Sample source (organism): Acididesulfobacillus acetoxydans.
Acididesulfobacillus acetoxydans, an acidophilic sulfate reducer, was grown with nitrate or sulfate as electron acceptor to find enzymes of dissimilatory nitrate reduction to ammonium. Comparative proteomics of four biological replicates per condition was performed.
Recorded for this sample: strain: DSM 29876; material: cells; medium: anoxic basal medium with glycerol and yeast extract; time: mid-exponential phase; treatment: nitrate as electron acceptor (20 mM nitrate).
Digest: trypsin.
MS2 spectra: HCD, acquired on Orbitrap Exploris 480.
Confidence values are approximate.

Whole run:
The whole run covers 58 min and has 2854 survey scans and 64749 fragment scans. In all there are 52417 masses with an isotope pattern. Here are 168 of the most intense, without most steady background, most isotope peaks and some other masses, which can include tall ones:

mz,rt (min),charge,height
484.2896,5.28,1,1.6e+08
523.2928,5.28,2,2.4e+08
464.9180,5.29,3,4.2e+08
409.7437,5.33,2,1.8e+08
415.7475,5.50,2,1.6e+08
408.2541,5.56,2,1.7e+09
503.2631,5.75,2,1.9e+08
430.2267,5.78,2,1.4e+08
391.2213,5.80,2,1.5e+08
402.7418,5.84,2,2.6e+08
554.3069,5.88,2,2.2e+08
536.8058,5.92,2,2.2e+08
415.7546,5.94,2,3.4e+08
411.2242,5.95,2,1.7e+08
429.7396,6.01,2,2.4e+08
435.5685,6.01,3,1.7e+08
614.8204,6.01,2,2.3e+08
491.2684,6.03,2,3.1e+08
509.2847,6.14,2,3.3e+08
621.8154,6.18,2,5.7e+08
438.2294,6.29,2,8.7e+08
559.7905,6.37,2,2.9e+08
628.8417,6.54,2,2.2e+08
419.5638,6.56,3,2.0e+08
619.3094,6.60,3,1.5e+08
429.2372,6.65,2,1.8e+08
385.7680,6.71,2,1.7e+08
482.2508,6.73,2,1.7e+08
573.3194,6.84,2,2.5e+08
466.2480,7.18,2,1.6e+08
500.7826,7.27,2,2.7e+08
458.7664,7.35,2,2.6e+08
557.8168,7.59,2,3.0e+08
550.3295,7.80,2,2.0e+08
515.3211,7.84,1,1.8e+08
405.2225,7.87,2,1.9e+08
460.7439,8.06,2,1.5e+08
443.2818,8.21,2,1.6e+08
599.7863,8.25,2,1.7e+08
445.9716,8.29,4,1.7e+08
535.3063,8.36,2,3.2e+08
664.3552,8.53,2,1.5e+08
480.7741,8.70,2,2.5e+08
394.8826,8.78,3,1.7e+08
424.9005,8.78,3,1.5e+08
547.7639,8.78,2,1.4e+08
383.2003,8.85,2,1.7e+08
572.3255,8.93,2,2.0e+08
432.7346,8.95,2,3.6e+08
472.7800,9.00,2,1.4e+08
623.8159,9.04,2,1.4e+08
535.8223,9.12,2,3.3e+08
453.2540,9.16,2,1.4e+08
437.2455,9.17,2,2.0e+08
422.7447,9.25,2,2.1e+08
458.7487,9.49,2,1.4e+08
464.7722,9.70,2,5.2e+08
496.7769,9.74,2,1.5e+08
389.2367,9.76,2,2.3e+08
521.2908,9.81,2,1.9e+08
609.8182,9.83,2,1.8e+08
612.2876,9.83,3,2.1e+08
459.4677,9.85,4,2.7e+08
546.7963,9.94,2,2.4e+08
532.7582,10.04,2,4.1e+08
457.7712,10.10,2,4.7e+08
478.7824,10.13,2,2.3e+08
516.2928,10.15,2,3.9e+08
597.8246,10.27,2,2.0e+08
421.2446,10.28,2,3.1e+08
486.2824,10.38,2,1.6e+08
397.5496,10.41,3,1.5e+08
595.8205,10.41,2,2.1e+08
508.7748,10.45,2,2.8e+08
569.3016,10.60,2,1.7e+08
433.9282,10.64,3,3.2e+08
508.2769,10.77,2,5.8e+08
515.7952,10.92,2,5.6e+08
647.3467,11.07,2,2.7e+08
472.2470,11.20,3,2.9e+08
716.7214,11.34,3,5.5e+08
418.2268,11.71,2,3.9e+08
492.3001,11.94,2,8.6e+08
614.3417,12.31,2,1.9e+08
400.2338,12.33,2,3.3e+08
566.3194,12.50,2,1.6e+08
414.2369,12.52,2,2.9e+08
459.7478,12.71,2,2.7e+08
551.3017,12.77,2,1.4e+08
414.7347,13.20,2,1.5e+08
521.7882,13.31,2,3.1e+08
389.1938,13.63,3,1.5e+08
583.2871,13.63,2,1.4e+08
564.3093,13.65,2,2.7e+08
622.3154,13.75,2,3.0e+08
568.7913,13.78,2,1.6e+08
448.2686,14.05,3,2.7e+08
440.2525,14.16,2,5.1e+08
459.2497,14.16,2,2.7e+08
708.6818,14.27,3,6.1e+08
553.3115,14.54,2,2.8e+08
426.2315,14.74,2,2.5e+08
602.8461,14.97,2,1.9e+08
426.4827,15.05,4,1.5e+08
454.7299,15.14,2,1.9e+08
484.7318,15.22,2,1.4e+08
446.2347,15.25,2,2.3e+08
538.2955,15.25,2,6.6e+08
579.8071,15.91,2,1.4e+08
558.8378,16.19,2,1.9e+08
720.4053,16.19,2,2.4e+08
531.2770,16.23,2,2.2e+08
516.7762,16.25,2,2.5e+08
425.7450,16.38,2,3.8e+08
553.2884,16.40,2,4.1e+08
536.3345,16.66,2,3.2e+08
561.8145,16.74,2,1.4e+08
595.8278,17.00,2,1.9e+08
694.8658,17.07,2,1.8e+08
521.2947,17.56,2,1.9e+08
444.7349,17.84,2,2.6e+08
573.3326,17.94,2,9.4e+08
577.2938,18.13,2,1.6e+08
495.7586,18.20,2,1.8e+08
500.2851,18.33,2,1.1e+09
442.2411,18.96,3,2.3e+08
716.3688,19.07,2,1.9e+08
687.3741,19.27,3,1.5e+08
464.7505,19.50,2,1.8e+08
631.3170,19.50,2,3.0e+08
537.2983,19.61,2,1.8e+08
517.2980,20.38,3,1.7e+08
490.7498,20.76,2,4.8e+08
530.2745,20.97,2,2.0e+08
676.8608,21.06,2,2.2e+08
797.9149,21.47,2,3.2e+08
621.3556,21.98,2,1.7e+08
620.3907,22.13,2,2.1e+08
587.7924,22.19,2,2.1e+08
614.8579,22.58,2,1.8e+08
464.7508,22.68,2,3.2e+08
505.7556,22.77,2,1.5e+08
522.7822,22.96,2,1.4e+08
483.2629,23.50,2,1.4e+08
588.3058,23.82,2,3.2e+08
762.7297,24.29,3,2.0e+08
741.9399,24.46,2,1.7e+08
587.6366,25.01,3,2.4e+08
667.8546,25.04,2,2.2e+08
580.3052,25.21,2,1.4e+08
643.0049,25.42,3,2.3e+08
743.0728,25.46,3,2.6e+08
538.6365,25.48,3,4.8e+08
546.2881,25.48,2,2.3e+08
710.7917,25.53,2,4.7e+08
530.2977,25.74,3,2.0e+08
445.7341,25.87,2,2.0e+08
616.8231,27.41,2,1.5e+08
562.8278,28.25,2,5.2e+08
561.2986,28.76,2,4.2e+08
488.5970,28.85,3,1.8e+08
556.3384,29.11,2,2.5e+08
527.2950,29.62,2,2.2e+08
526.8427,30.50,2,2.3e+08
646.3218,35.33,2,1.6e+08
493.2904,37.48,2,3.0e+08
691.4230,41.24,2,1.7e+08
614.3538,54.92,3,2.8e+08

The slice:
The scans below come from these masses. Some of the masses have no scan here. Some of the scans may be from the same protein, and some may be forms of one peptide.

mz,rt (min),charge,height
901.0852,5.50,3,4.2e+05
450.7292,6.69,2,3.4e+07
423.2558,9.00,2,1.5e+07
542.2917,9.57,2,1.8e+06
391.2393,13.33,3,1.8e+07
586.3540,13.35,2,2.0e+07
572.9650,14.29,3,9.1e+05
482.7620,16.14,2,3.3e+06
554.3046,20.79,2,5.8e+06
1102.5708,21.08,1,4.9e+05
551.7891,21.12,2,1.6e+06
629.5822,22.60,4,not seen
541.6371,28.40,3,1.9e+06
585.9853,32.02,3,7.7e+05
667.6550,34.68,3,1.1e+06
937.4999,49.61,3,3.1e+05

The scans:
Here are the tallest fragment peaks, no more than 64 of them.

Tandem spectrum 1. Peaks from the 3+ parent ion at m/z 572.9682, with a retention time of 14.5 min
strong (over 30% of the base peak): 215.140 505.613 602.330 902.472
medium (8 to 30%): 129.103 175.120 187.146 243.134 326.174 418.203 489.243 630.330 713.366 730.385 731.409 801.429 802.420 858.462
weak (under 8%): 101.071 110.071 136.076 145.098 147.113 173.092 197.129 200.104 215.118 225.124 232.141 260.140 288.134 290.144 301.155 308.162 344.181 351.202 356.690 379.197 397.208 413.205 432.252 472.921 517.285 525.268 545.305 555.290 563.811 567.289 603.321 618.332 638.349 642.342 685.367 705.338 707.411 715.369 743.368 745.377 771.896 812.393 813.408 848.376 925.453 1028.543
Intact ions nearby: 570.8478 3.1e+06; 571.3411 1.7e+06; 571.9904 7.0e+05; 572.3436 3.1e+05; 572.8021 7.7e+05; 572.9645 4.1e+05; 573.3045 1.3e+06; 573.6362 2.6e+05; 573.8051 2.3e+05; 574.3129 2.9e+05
Matched peaks:
- 101.071: immonium Q
- 175.120: y1
- 232.141: y2
- 505.613: y13 3+
- 517.285: y4
- 555.290: b5
- 567.289: precursor-NH3 3+
- 630.330: y11 2+
- 771.896: b14 2+
- 812.393: b8
Match: SDVRPEGALQFREGR 0.90
Protein: Uncharacterized ArCR, COG2043 (DEACI_0882, A0A8S0X3M8)
Another precursor seems to contribute: ELTAQLAQDR [z=2] - b2 243.134, y2 290.144, b3 344.181, y3 418.203, y4 489.243, y5 602.330, y6 730.385, y7 801.429, y8 902.472

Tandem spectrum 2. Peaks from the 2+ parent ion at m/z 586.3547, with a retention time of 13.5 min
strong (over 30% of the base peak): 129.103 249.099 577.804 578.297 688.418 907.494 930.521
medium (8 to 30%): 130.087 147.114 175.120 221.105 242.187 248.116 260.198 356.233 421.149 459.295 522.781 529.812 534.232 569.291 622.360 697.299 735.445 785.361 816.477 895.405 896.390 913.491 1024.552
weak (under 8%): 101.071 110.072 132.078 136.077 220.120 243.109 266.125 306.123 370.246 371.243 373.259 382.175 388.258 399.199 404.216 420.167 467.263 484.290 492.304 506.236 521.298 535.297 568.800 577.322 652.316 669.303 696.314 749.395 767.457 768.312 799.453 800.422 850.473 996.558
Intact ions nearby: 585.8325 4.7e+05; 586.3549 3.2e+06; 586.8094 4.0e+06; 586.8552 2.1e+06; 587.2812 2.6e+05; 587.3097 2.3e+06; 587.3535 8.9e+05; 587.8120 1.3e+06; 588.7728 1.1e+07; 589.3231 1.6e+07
Matched peaks:
- 101.071: immonium Q
- 175.120: y1
- 242.187: b2
- 356.233: b3
- 467.263: b4-NH3
- 484.290: b4
- 521.298: y9-NH3 2+
- 529.812: y9 2+
- 688.418: y6
- 799.453: y7-NH3
- 816.477: y7
- 913.491: y8-NH3
- 930.521: y8
Match: LKNQPVAVFR 0.99
Protein: Uncharacterized ArCR, COG2043 (DEACI_0882, A0A8S0X3M8)
Another precursor seems to contribute: QHGDLYAQLK [z=2] - y1 147.114, y2 260.198, b2 266.125, y3 388.258, y4 459.295, y5 622.360, y6 735.445, b7 785.361, y7 850.473, y8 907.494

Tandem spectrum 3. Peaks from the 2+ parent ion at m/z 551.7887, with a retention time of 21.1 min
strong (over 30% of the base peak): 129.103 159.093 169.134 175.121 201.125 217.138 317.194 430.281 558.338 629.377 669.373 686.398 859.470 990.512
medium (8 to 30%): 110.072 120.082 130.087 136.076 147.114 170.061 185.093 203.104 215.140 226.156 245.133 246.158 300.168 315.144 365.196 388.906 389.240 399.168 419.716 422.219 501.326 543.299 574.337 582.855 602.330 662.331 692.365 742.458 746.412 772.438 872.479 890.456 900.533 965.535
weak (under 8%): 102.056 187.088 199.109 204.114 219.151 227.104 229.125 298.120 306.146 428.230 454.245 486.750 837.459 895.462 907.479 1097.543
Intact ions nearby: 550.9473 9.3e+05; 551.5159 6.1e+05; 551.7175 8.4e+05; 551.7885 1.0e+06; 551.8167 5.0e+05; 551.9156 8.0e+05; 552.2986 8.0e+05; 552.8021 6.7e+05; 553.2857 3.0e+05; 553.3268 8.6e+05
Matched peaks:
- 102.056: a1
- 159.093: immonium W
- 175.121: y1
- 203.104: a2
- 246.158: y2
- 300.168: y3-NH3
- 317.194: y3
- 399.168: b3-H2O
- 428.230: y7-NH3 2+
- 430.281: y4
- 558.338: y5
- 669.373: y6-NH3
- 686.398: y6
- 872.479: y7
Match: ETWQQIAAR 0.99
Protein: Uncharacterized ArCR, COG2043 (DEACI_0882, A0A8S0X3M8)
Another precursor seems to contribute: IMSGLNIAER [z=2] - b2 245.133, y5 602.330, y7 772.438, y8 859.470, y9 990.512

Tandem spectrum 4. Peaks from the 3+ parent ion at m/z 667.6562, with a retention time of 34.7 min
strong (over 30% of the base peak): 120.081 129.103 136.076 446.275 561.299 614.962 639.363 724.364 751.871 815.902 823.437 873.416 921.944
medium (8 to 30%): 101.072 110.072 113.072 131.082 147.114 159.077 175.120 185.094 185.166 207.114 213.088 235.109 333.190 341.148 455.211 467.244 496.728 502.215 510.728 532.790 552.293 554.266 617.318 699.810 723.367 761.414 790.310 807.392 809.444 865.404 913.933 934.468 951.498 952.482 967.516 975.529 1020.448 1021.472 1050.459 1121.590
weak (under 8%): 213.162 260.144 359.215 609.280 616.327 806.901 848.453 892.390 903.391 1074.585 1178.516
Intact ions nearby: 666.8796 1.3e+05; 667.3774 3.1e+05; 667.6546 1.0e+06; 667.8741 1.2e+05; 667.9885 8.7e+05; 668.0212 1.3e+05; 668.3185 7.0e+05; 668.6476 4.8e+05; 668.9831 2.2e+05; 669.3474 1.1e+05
Matched peaks: -
Match: unknown

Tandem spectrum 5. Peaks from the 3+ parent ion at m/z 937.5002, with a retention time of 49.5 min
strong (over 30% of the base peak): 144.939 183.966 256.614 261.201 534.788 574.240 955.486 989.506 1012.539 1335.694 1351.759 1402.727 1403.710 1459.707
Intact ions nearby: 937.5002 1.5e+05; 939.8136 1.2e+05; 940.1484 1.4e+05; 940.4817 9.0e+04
Matched peaks:
- 534.788: b10 2+
- 955.486: b9
- 989.506: y9
- 1351.759: b13
- 1459.707: y14
Match: DIRDLAGVDLVAIGPSTQAALEEMGLR 0.60
Protein: uroporphyrinogen-III C-methyltransferase (DEACI_2418, A0A8S0X5L2), if the peptide is right

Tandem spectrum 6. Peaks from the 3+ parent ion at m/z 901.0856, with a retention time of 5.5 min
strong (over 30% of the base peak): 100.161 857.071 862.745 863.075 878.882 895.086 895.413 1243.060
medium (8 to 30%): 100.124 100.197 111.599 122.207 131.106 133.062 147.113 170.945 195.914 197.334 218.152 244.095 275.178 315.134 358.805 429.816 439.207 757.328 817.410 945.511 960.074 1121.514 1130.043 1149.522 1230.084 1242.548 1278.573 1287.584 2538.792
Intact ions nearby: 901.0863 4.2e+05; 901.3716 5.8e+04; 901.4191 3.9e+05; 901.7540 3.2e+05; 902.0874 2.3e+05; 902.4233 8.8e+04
Matched peaks:
- 147.113: y1
- 218.152: y2
- 244.095: b2
- 315.134: b3
- 757.328: b13 2+
- 817.410: y8
- 862.745: y23 3+
- 863.075: y23 3+ iso1
- 878.882: b15 2+
- 895.086: precursor-H2O 3+
- 895.413: precursor-NH3 3+
- 945.511: y9
- 1149.522: b20 2+
- 1242.548: b22 2+
- 1243.060: b22 2+ iso1
Match: DQAESPREDKNQDQDKAENVGEAK 0.90
Protein: Diaminopimelate epimerase (dapF, A0A8S0XCU0)

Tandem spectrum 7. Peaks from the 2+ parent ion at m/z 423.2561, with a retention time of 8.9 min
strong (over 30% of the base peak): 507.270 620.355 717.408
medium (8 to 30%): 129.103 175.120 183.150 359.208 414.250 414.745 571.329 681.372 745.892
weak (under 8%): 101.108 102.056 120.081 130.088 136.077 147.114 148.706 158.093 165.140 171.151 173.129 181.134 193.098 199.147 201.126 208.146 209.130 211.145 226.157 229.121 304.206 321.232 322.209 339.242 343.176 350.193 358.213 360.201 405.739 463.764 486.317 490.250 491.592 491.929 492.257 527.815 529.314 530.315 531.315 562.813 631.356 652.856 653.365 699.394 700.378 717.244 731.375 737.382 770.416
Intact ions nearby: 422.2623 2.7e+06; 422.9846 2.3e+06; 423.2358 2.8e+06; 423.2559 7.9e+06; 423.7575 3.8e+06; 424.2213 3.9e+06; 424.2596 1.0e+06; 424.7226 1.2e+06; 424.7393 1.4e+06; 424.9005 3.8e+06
Matched peaks:
- 101.108: a1
- 120.081: immonium F
- 158.093: y1-NH3
- 175.120: y1
- 183.150: int. PL-CO
- 208.146: b2-H2O
- 209.130: b2-NH3
- 211.145: int. PL
- 226.157: b2
- 321.232: b3-H2O
- 339.242: b3
- 343.176: y3-NH3
- 358.213: int. PLF
- 359.208: y6 2+
- 360.201: y3
- 414.250: precursor-H2O 2+
- 414.745: precursor-NH3 2+
- 507.270: y4
- 620.355: y5
- 700.378: y6-NH3
- 717.408: y6
Match: KPLFGQR 0.99
Protein: uroporphyrinogen-III C-methyltransferase (DEACI_2418, A0A8S0X5L2)

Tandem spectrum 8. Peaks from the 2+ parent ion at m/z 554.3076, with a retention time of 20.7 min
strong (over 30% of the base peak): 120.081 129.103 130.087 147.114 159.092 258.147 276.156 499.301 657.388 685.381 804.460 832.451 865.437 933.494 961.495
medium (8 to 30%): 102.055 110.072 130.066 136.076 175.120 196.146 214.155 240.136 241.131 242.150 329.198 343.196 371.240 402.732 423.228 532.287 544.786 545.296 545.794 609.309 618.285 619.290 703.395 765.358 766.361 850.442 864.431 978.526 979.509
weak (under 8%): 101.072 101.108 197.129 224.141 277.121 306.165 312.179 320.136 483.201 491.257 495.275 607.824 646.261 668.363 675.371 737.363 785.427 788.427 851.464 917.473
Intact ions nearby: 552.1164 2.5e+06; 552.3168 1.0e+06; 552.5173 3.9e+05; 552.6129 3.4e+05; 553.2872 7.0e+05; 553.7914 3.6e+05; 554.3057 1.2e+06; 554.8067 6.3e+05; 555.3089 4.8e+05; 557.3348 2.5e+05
Matched peaks:
- 101.072: immonium Q
- 101.108: immonium K
- 102.055: immonium E
- 120.081: immonium F
- 129.103: y1-H2O
- 130.087: y1-NH3
- 147.114: y1
- 159.092: immonium W
- 214.155: int. LQ-CO
- 241.131: b2-NH3
- 242.150: int. LQ
- 258.147: y2-H2O
- 276.156: y2
- 277.121: int. FE
- 343.196: b5 2+
- 371.240: b3
- 423.228: y3
- 499.301: b4
- 545.296: precursor-H2O 2+
- 545.794: precursor-NH3 2+
- 609.309: y4
- 657.388: a5
- 668.363: b5-NH3
- 685.381: b5
- 737.363: y5
- 804.460: a6
- 832.451: b6
- 850.442: y6
- 933.494: a7
- 961.495: b7
Match: TRLQWFEK 0.99
Protein: uroporphyrinogen-III C-methyltransferase (DEACI_2418, A0A8S0X5L2)

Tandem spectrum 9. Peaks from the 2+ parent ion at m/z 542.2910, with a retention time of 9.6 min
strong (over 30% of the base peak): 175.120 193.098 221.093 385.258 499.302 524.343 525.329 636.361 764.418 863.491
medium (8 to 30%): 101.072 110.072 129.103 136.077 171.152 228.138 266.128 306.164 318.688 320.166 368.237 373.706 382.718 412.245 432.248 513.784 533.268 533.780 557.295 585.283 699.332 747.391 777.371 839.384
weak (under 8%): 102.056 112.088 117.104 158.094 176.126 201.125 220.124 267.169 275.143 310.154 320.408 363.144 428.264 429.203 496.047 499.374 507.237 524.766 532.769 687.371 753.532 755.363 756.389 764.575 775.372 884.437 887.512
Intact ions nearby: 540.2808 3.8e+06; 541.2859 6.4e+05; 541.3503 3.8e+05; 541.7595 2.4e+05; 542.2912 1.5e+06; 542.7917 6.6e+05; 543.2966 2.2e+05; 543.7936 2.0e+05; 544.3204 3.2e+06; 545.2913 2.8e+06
Matched peaks:
- 101.072: immonium Q
- 110.072: immonium H
- 112.088: immonium R-NH3
- 136.077: immonium Y
- 158.094: y1-NH3
- 175.120: y1
- 193.098: a2
- 221.093: b2
- 228.138: int. VQ
- 266.128: int. QH
- 318.688: y5 2+
- 320.166: b3
- 368.237: y3-NH3
- 382.718: y6 2+
- 385.258: y3
- 432.248: y7 2+
- 499.302: y4
- 513.784: y8 2+
- 533.780: precursor-NH3 2+
- 585.283: b5
- 636.361: y5
- 699.332: b6
- 747.391: y6-NH3
- 764.418: y6
- 863.491: y7
Match: GYVQHNPLR 0.99
Protein: Diaminopimelate epimerase (dapF, A0A8S0XCU0)

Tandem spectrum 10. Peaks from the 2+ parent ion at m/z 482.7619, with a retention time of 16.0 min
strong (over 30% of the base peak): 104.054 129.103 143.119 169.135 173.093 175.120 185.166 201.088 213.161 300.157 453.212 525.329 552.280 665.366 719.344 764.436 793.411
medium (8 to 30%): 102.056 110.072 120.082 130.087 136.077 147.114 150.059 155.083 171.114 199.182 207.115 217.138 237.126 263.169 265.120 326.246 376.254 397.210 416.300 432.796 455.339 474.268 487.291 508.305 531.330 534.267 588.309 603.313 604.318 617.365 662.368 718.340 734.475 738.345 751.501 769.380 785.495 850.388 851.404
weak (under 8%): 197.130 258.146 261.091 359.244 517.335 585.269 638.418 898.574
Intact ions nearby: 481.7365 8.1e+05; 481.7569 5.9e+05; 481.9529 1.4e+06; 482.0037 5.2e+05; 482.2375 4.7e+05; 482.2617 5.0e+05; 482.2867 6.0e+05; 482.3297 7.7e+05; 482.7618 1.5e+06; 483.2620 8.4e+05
Matched peaks:
- 102.056: immonium E
- 136.077: immonium Y
- 173.093: a2
- 175.120: y1
- 201.088: b2
- 300.157: b3
- 453.212: y3
- 534.267: y4-H2O
- 552.280: y4
- 665.366: y5
- 764.436: y6
Match: AEVLVYDR 0.99
Protein: uroporphyrinogen-III C-methyltransferase (DEACI_2418, A0A8S0X5L2)
Another precursor seems to contribute: LMDEDALR [z=2] - y3 359.244, y4 474.268, y5 603.313, y6 718.340

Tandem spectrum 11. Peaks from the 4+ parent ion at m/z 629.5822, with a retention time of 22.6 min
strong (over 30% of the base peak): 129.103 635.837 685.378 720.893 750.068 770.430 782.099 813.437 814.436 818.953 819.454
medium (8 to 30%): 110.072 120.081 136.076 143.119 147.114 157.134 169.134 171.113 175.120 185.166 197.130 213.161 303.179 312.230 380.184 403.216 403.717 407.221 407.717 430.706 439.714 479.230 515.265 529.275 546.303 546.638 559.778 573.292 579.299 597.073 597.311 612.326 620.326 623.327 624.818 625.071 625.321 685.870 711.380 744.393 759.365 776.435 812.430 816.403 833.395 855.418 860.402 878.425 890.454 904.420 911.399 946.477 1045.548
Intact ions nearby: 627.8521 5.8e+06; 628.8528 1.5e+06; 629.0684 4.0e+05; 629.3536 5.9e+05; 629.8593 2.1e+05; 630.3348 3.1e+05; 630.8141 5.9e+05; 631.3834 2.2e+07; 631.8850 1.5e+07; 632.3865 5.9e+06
Matched peaks:
- 110.072: immonium H
- 143.119: int. VA-CO
- 169.134: int. PV-CO
- 171.113: int. VA
- 175.120: y1
- 185.166: int. VI-CO
- 197.130: int. PV
- 213.161: int. VI
- 303.179: y2
- 380.184: b7-H2O 2+
- 430.706: b8-H2O 2+
- 439.714: b8 2+
- 479.230: b9-H2O 2+
- 515.265: y8 2+
- 529.275: y4
- 546.303: y14 3+
- 546.638: y14 3+ iso1
- 573.292: b11 2+
- 579.299: y9 2+
- 597.073: y21 4+
- 625.071: precursor-NH3 4+
- 625.321: precursor-NH3 4+ iso1
- 635.837: y10 2+
- 685.378: y5
- 720.893: y12 2+
- 750.068: y20 3+
- 759.365: b7-H2O
- 770.430: y13 2+
- 818.953: y14 2+
- 819.454: y14 2+ iso1
- 860.402: b8-H2O
- 878.425: b8
Match: EHGRPAETPVAVIQWGTRPEQR isolated at M+1 0.99
Protein: uroporphyrinogen-III C-methyltransferase (DEACI_2418, A0A8S0X5L2)

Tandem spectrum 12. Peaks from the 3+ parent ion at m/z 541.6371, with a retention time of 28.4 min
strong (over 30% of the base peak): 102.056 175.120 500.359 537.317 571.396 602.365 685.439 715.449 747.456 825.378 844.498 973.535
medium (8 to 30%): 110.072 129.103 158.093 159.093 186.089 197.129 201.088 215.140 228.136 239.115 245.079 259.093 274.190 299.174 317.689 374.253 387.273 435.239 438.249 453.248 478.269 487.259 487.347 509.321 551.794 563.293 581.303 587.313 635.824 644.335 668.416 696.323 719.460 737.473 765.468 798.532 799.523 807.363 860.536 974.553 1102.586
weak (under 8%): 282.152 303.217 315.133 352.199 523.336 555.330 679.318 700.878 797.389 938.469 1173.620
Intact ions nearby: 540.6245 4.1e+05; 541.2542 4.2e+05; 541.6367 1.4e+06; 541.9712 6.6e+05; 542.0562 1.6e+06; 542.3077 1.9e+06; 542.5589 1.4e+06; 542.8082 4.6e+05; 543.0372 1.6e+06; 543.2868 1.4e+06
Matched peaks:
- 102.056: immonium E
- 110.072: immonium H
- 158.093: y1-NH3
- 175.120: y1
- 239.115: b2
- 274.190: y2
- 282.152: b5-H2O 2+
- 299.174: int. INA
- 352.199: b3
- 387.273: y3
- 435.239: b4-H2O
- 453.248: b4
- 500.359: y4
- 563.293: b5-H2O
- 571.396: y5
- 581.303: b5
- 668.416: y6-NH3
- 685.439: y6
- 807.363: b7-H2O
- 825.378: b7
- 938.469: b8
Match: HTLTQDEINALLVR 0.99
Protein: uroporphyrinogen-III C-methyltransferase (DEACI_2418, A0A8S0X5L2)
Another precursor seems to contribute: EIGRVPLLNAEEEIDLAKR [z=4] - y2 303.217, y3 374.253, b5 555.330, y5 602.365, y6 715.449, b7 765.468, y7 844.498, y8 973.535, y9 1102.586, y10 1173.620

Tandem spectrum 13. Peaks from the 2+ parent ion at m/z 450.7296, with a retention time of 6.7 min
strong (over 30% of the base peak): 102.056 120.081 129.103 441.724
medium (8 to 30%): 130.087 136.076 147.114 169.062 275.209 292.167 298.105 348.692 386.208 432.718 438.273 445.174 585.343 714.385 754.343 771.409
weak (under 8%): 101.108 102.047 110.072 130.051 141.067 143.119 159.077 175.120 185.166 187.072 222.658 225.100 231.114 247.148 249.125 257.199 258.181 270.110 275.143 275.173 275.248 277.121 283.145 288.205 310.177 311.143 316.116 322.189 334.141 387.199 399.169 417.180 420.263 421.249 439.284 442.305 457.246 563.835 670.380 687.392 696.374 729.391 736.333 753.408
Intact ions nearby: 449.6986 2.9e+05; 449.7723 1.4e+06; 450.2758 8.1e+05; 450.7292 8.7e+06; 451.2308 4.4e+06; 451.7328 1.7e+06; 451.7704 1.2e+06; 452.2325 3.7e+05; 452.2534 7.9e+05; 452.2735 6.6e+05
Matched peaks:
- 101.108: immonium K
- 102.056: a1
- 120.081: immonium F
- 129.103: y1-H2O
- 130.087: y1-NH3
- 136.076: immonium Y
- 147.114: y1
- 159.077: a2
- 169.062: b2-H2O
- 187.072: b2
- 249.125: int. EF-CO
- 257.199: y2-H2O
- 258.181: y2-NH3
- 275.209: y2
- 277.121: int. EF
- 283.145: int. FY-CO
- 292.167: int. YK
- 298.105: b3-H2O
- 311.143: int. FY
- 316.116: b3
- 334.141: int. GEF
- 348.692: y5-H2O 2+
- 386.208: y6 2+
- 420.263: y3-H2O
- 421.249: y3-NH3
- 438.273: y3
- 441.724: precursor-H2O 2+
- 445.174: b4-H2O
- 585.343: y4
- 696.374: y5-H2O
- 714.385: y5
- 736.333: b6-H2O
- 754.343: b6
- 771.409: y6
Match: EGEFYKK 0.99
Protein: Uncharacterized ArCR, COG2043 (DEACI_0882, A0A8S0X3M8)

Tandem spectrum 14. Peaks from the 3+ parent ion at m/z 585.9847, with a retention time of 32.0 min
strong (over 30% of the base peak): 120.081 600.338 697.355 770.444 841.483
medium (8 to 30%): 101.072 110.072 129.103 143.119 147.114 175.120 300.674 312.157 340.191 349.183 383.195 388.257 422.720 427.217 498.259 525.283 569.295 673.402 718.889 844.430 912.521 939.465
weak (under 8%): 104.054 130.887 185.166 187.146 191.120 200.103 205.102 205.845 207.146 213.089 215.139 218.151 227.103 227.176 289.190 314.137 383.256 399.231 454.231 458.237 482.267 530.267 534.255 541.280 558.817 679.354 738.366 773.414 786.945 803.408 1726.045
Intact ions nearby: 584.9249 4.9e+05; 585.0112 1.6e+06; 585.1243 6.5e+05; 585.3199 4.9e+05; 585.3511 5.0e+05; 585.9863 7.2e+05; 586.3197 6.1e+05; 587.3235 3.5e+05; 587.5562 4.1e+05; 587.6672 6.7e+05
Matched peaks:
- 101.072: immonium Q
- 120.081: immonium F
- 129.103: y1-H2O
- 147.114: y1
- 200.103: int. AQ
- 213.089: int. PD
- 218.151: y2
- 227.103: int. PE
- 289.190: y3
- 300.674: y6 2+
- 312.157: int. PDV
- 314.137: b3
- 340.191: int. PEI
- 383.195: int. GLPD
- 388.257: y4
- 427.217: b4
- 454.231: int. PDVAA
- 482.267: int. PEIAA
- 498.259: b5
- 569.295: b6
- 600.338: y6
- 679.354: b7-H2O
- 697.355: b7
- 770.444: y8
- 841.483: y9
- 844.430: b8
- 912.521: y10
Match: SPEIAAQFAAGLPDVAAK 0.98
Protein: Uncharacterized ArCR, COG2043 (DEACI_0882, A0A8S0X3M8)

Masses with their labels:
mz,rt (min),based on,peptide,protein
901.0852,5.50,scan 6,DQAESPREDKNQDQDKAENVGEAK,dapF
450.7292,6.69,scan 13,EGEFYKK,"Uncharacterized ArCR, COG2043 (A0A8S0X3M8)"
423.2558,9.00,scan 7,KPLFGQR,uroporphyrinogen-III C-methyltransferase (A0A8S0X5L2)
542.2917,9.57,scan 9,GYVQHNPLR,dapF
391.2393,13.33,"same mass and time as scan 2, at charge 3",LKNQPVAVFR,"Uncharacterized ArCR, COG2043 (A0A8S0X3M8)"
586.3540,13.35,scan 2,LKNQPVAVFR,"Uncharacterized ArCR, COG2043 (A0A8S0X3M8)"
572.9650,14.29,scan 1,SDVRPEGALQFREGR,"Uncharacterized ArCR, COG2043 (A0A8S0X3M8)"
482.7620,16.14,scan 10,AEVLVYDR,uroporphyrinogen-III C-methyltransferase (A0A8S0X5L2)
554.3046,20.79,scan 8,TRLQWFEK,uroporphyrinogen-III C-methyltransferase (A0A8S0X5L2)
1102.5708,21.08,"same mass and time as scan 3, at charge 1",ETWQQIAAR,"Uncharacterized ArCR, COG2043 (A0A8S0X3M8)"
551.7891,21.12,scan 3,ETWQQIAAR,"Uncharacterized ArCR, COG2043 (A0A8S0X3M8)"
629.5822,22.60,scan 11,EHGRPAETPVAVIQWGTRPEQR isolated at M+1,uroporphyrinogen-III C-methyltransferase (A0A8S0X5L2)
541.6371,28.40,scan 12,HTLTQDEINALLVR,uroporphyrinogen-III C-methyltransferase (A0A8S0X5L2)
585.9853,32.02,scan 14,SPEIAAQFAAGLPDVAAK,"Uncharacterized ArCR, COG2043 (A0A8S0X3M8)"
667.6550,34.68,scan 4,no label,-
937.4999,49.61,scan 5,DIRDLAGVDLVAIGPSTQAALEEMGLR (uncertain),"uroporphyrinogen-III C-methyltransferase (A0A8S0X5L2), if the peptide is right"

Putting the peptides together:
- Scans 1, 2, 3, 13 and 14: 5 peptides of Uncharacterized ArCR, COG2043 (DEACI_0882, A0A8S0X3M8). These scans cover residues 11-35, 91-115 and 229-237 of its 238 residues.
- Scans 6 and 9: 2 peptides of Diaminopimelate epimerase (dapF, A0A8S0XCU0). These scans cover residues 82-90 and 180-203 of its 412 residues.
- Scans 7, 8, 10, 11 and 12: 5 peptides of uroporphyrinogen-III C-methyltransferase (DEACI_2418, A0A8S0X5L2). These scans cover residues 30-37, 63-76, 187-208 and 242-256 of its 504 residues. Scan 5 may belong here too.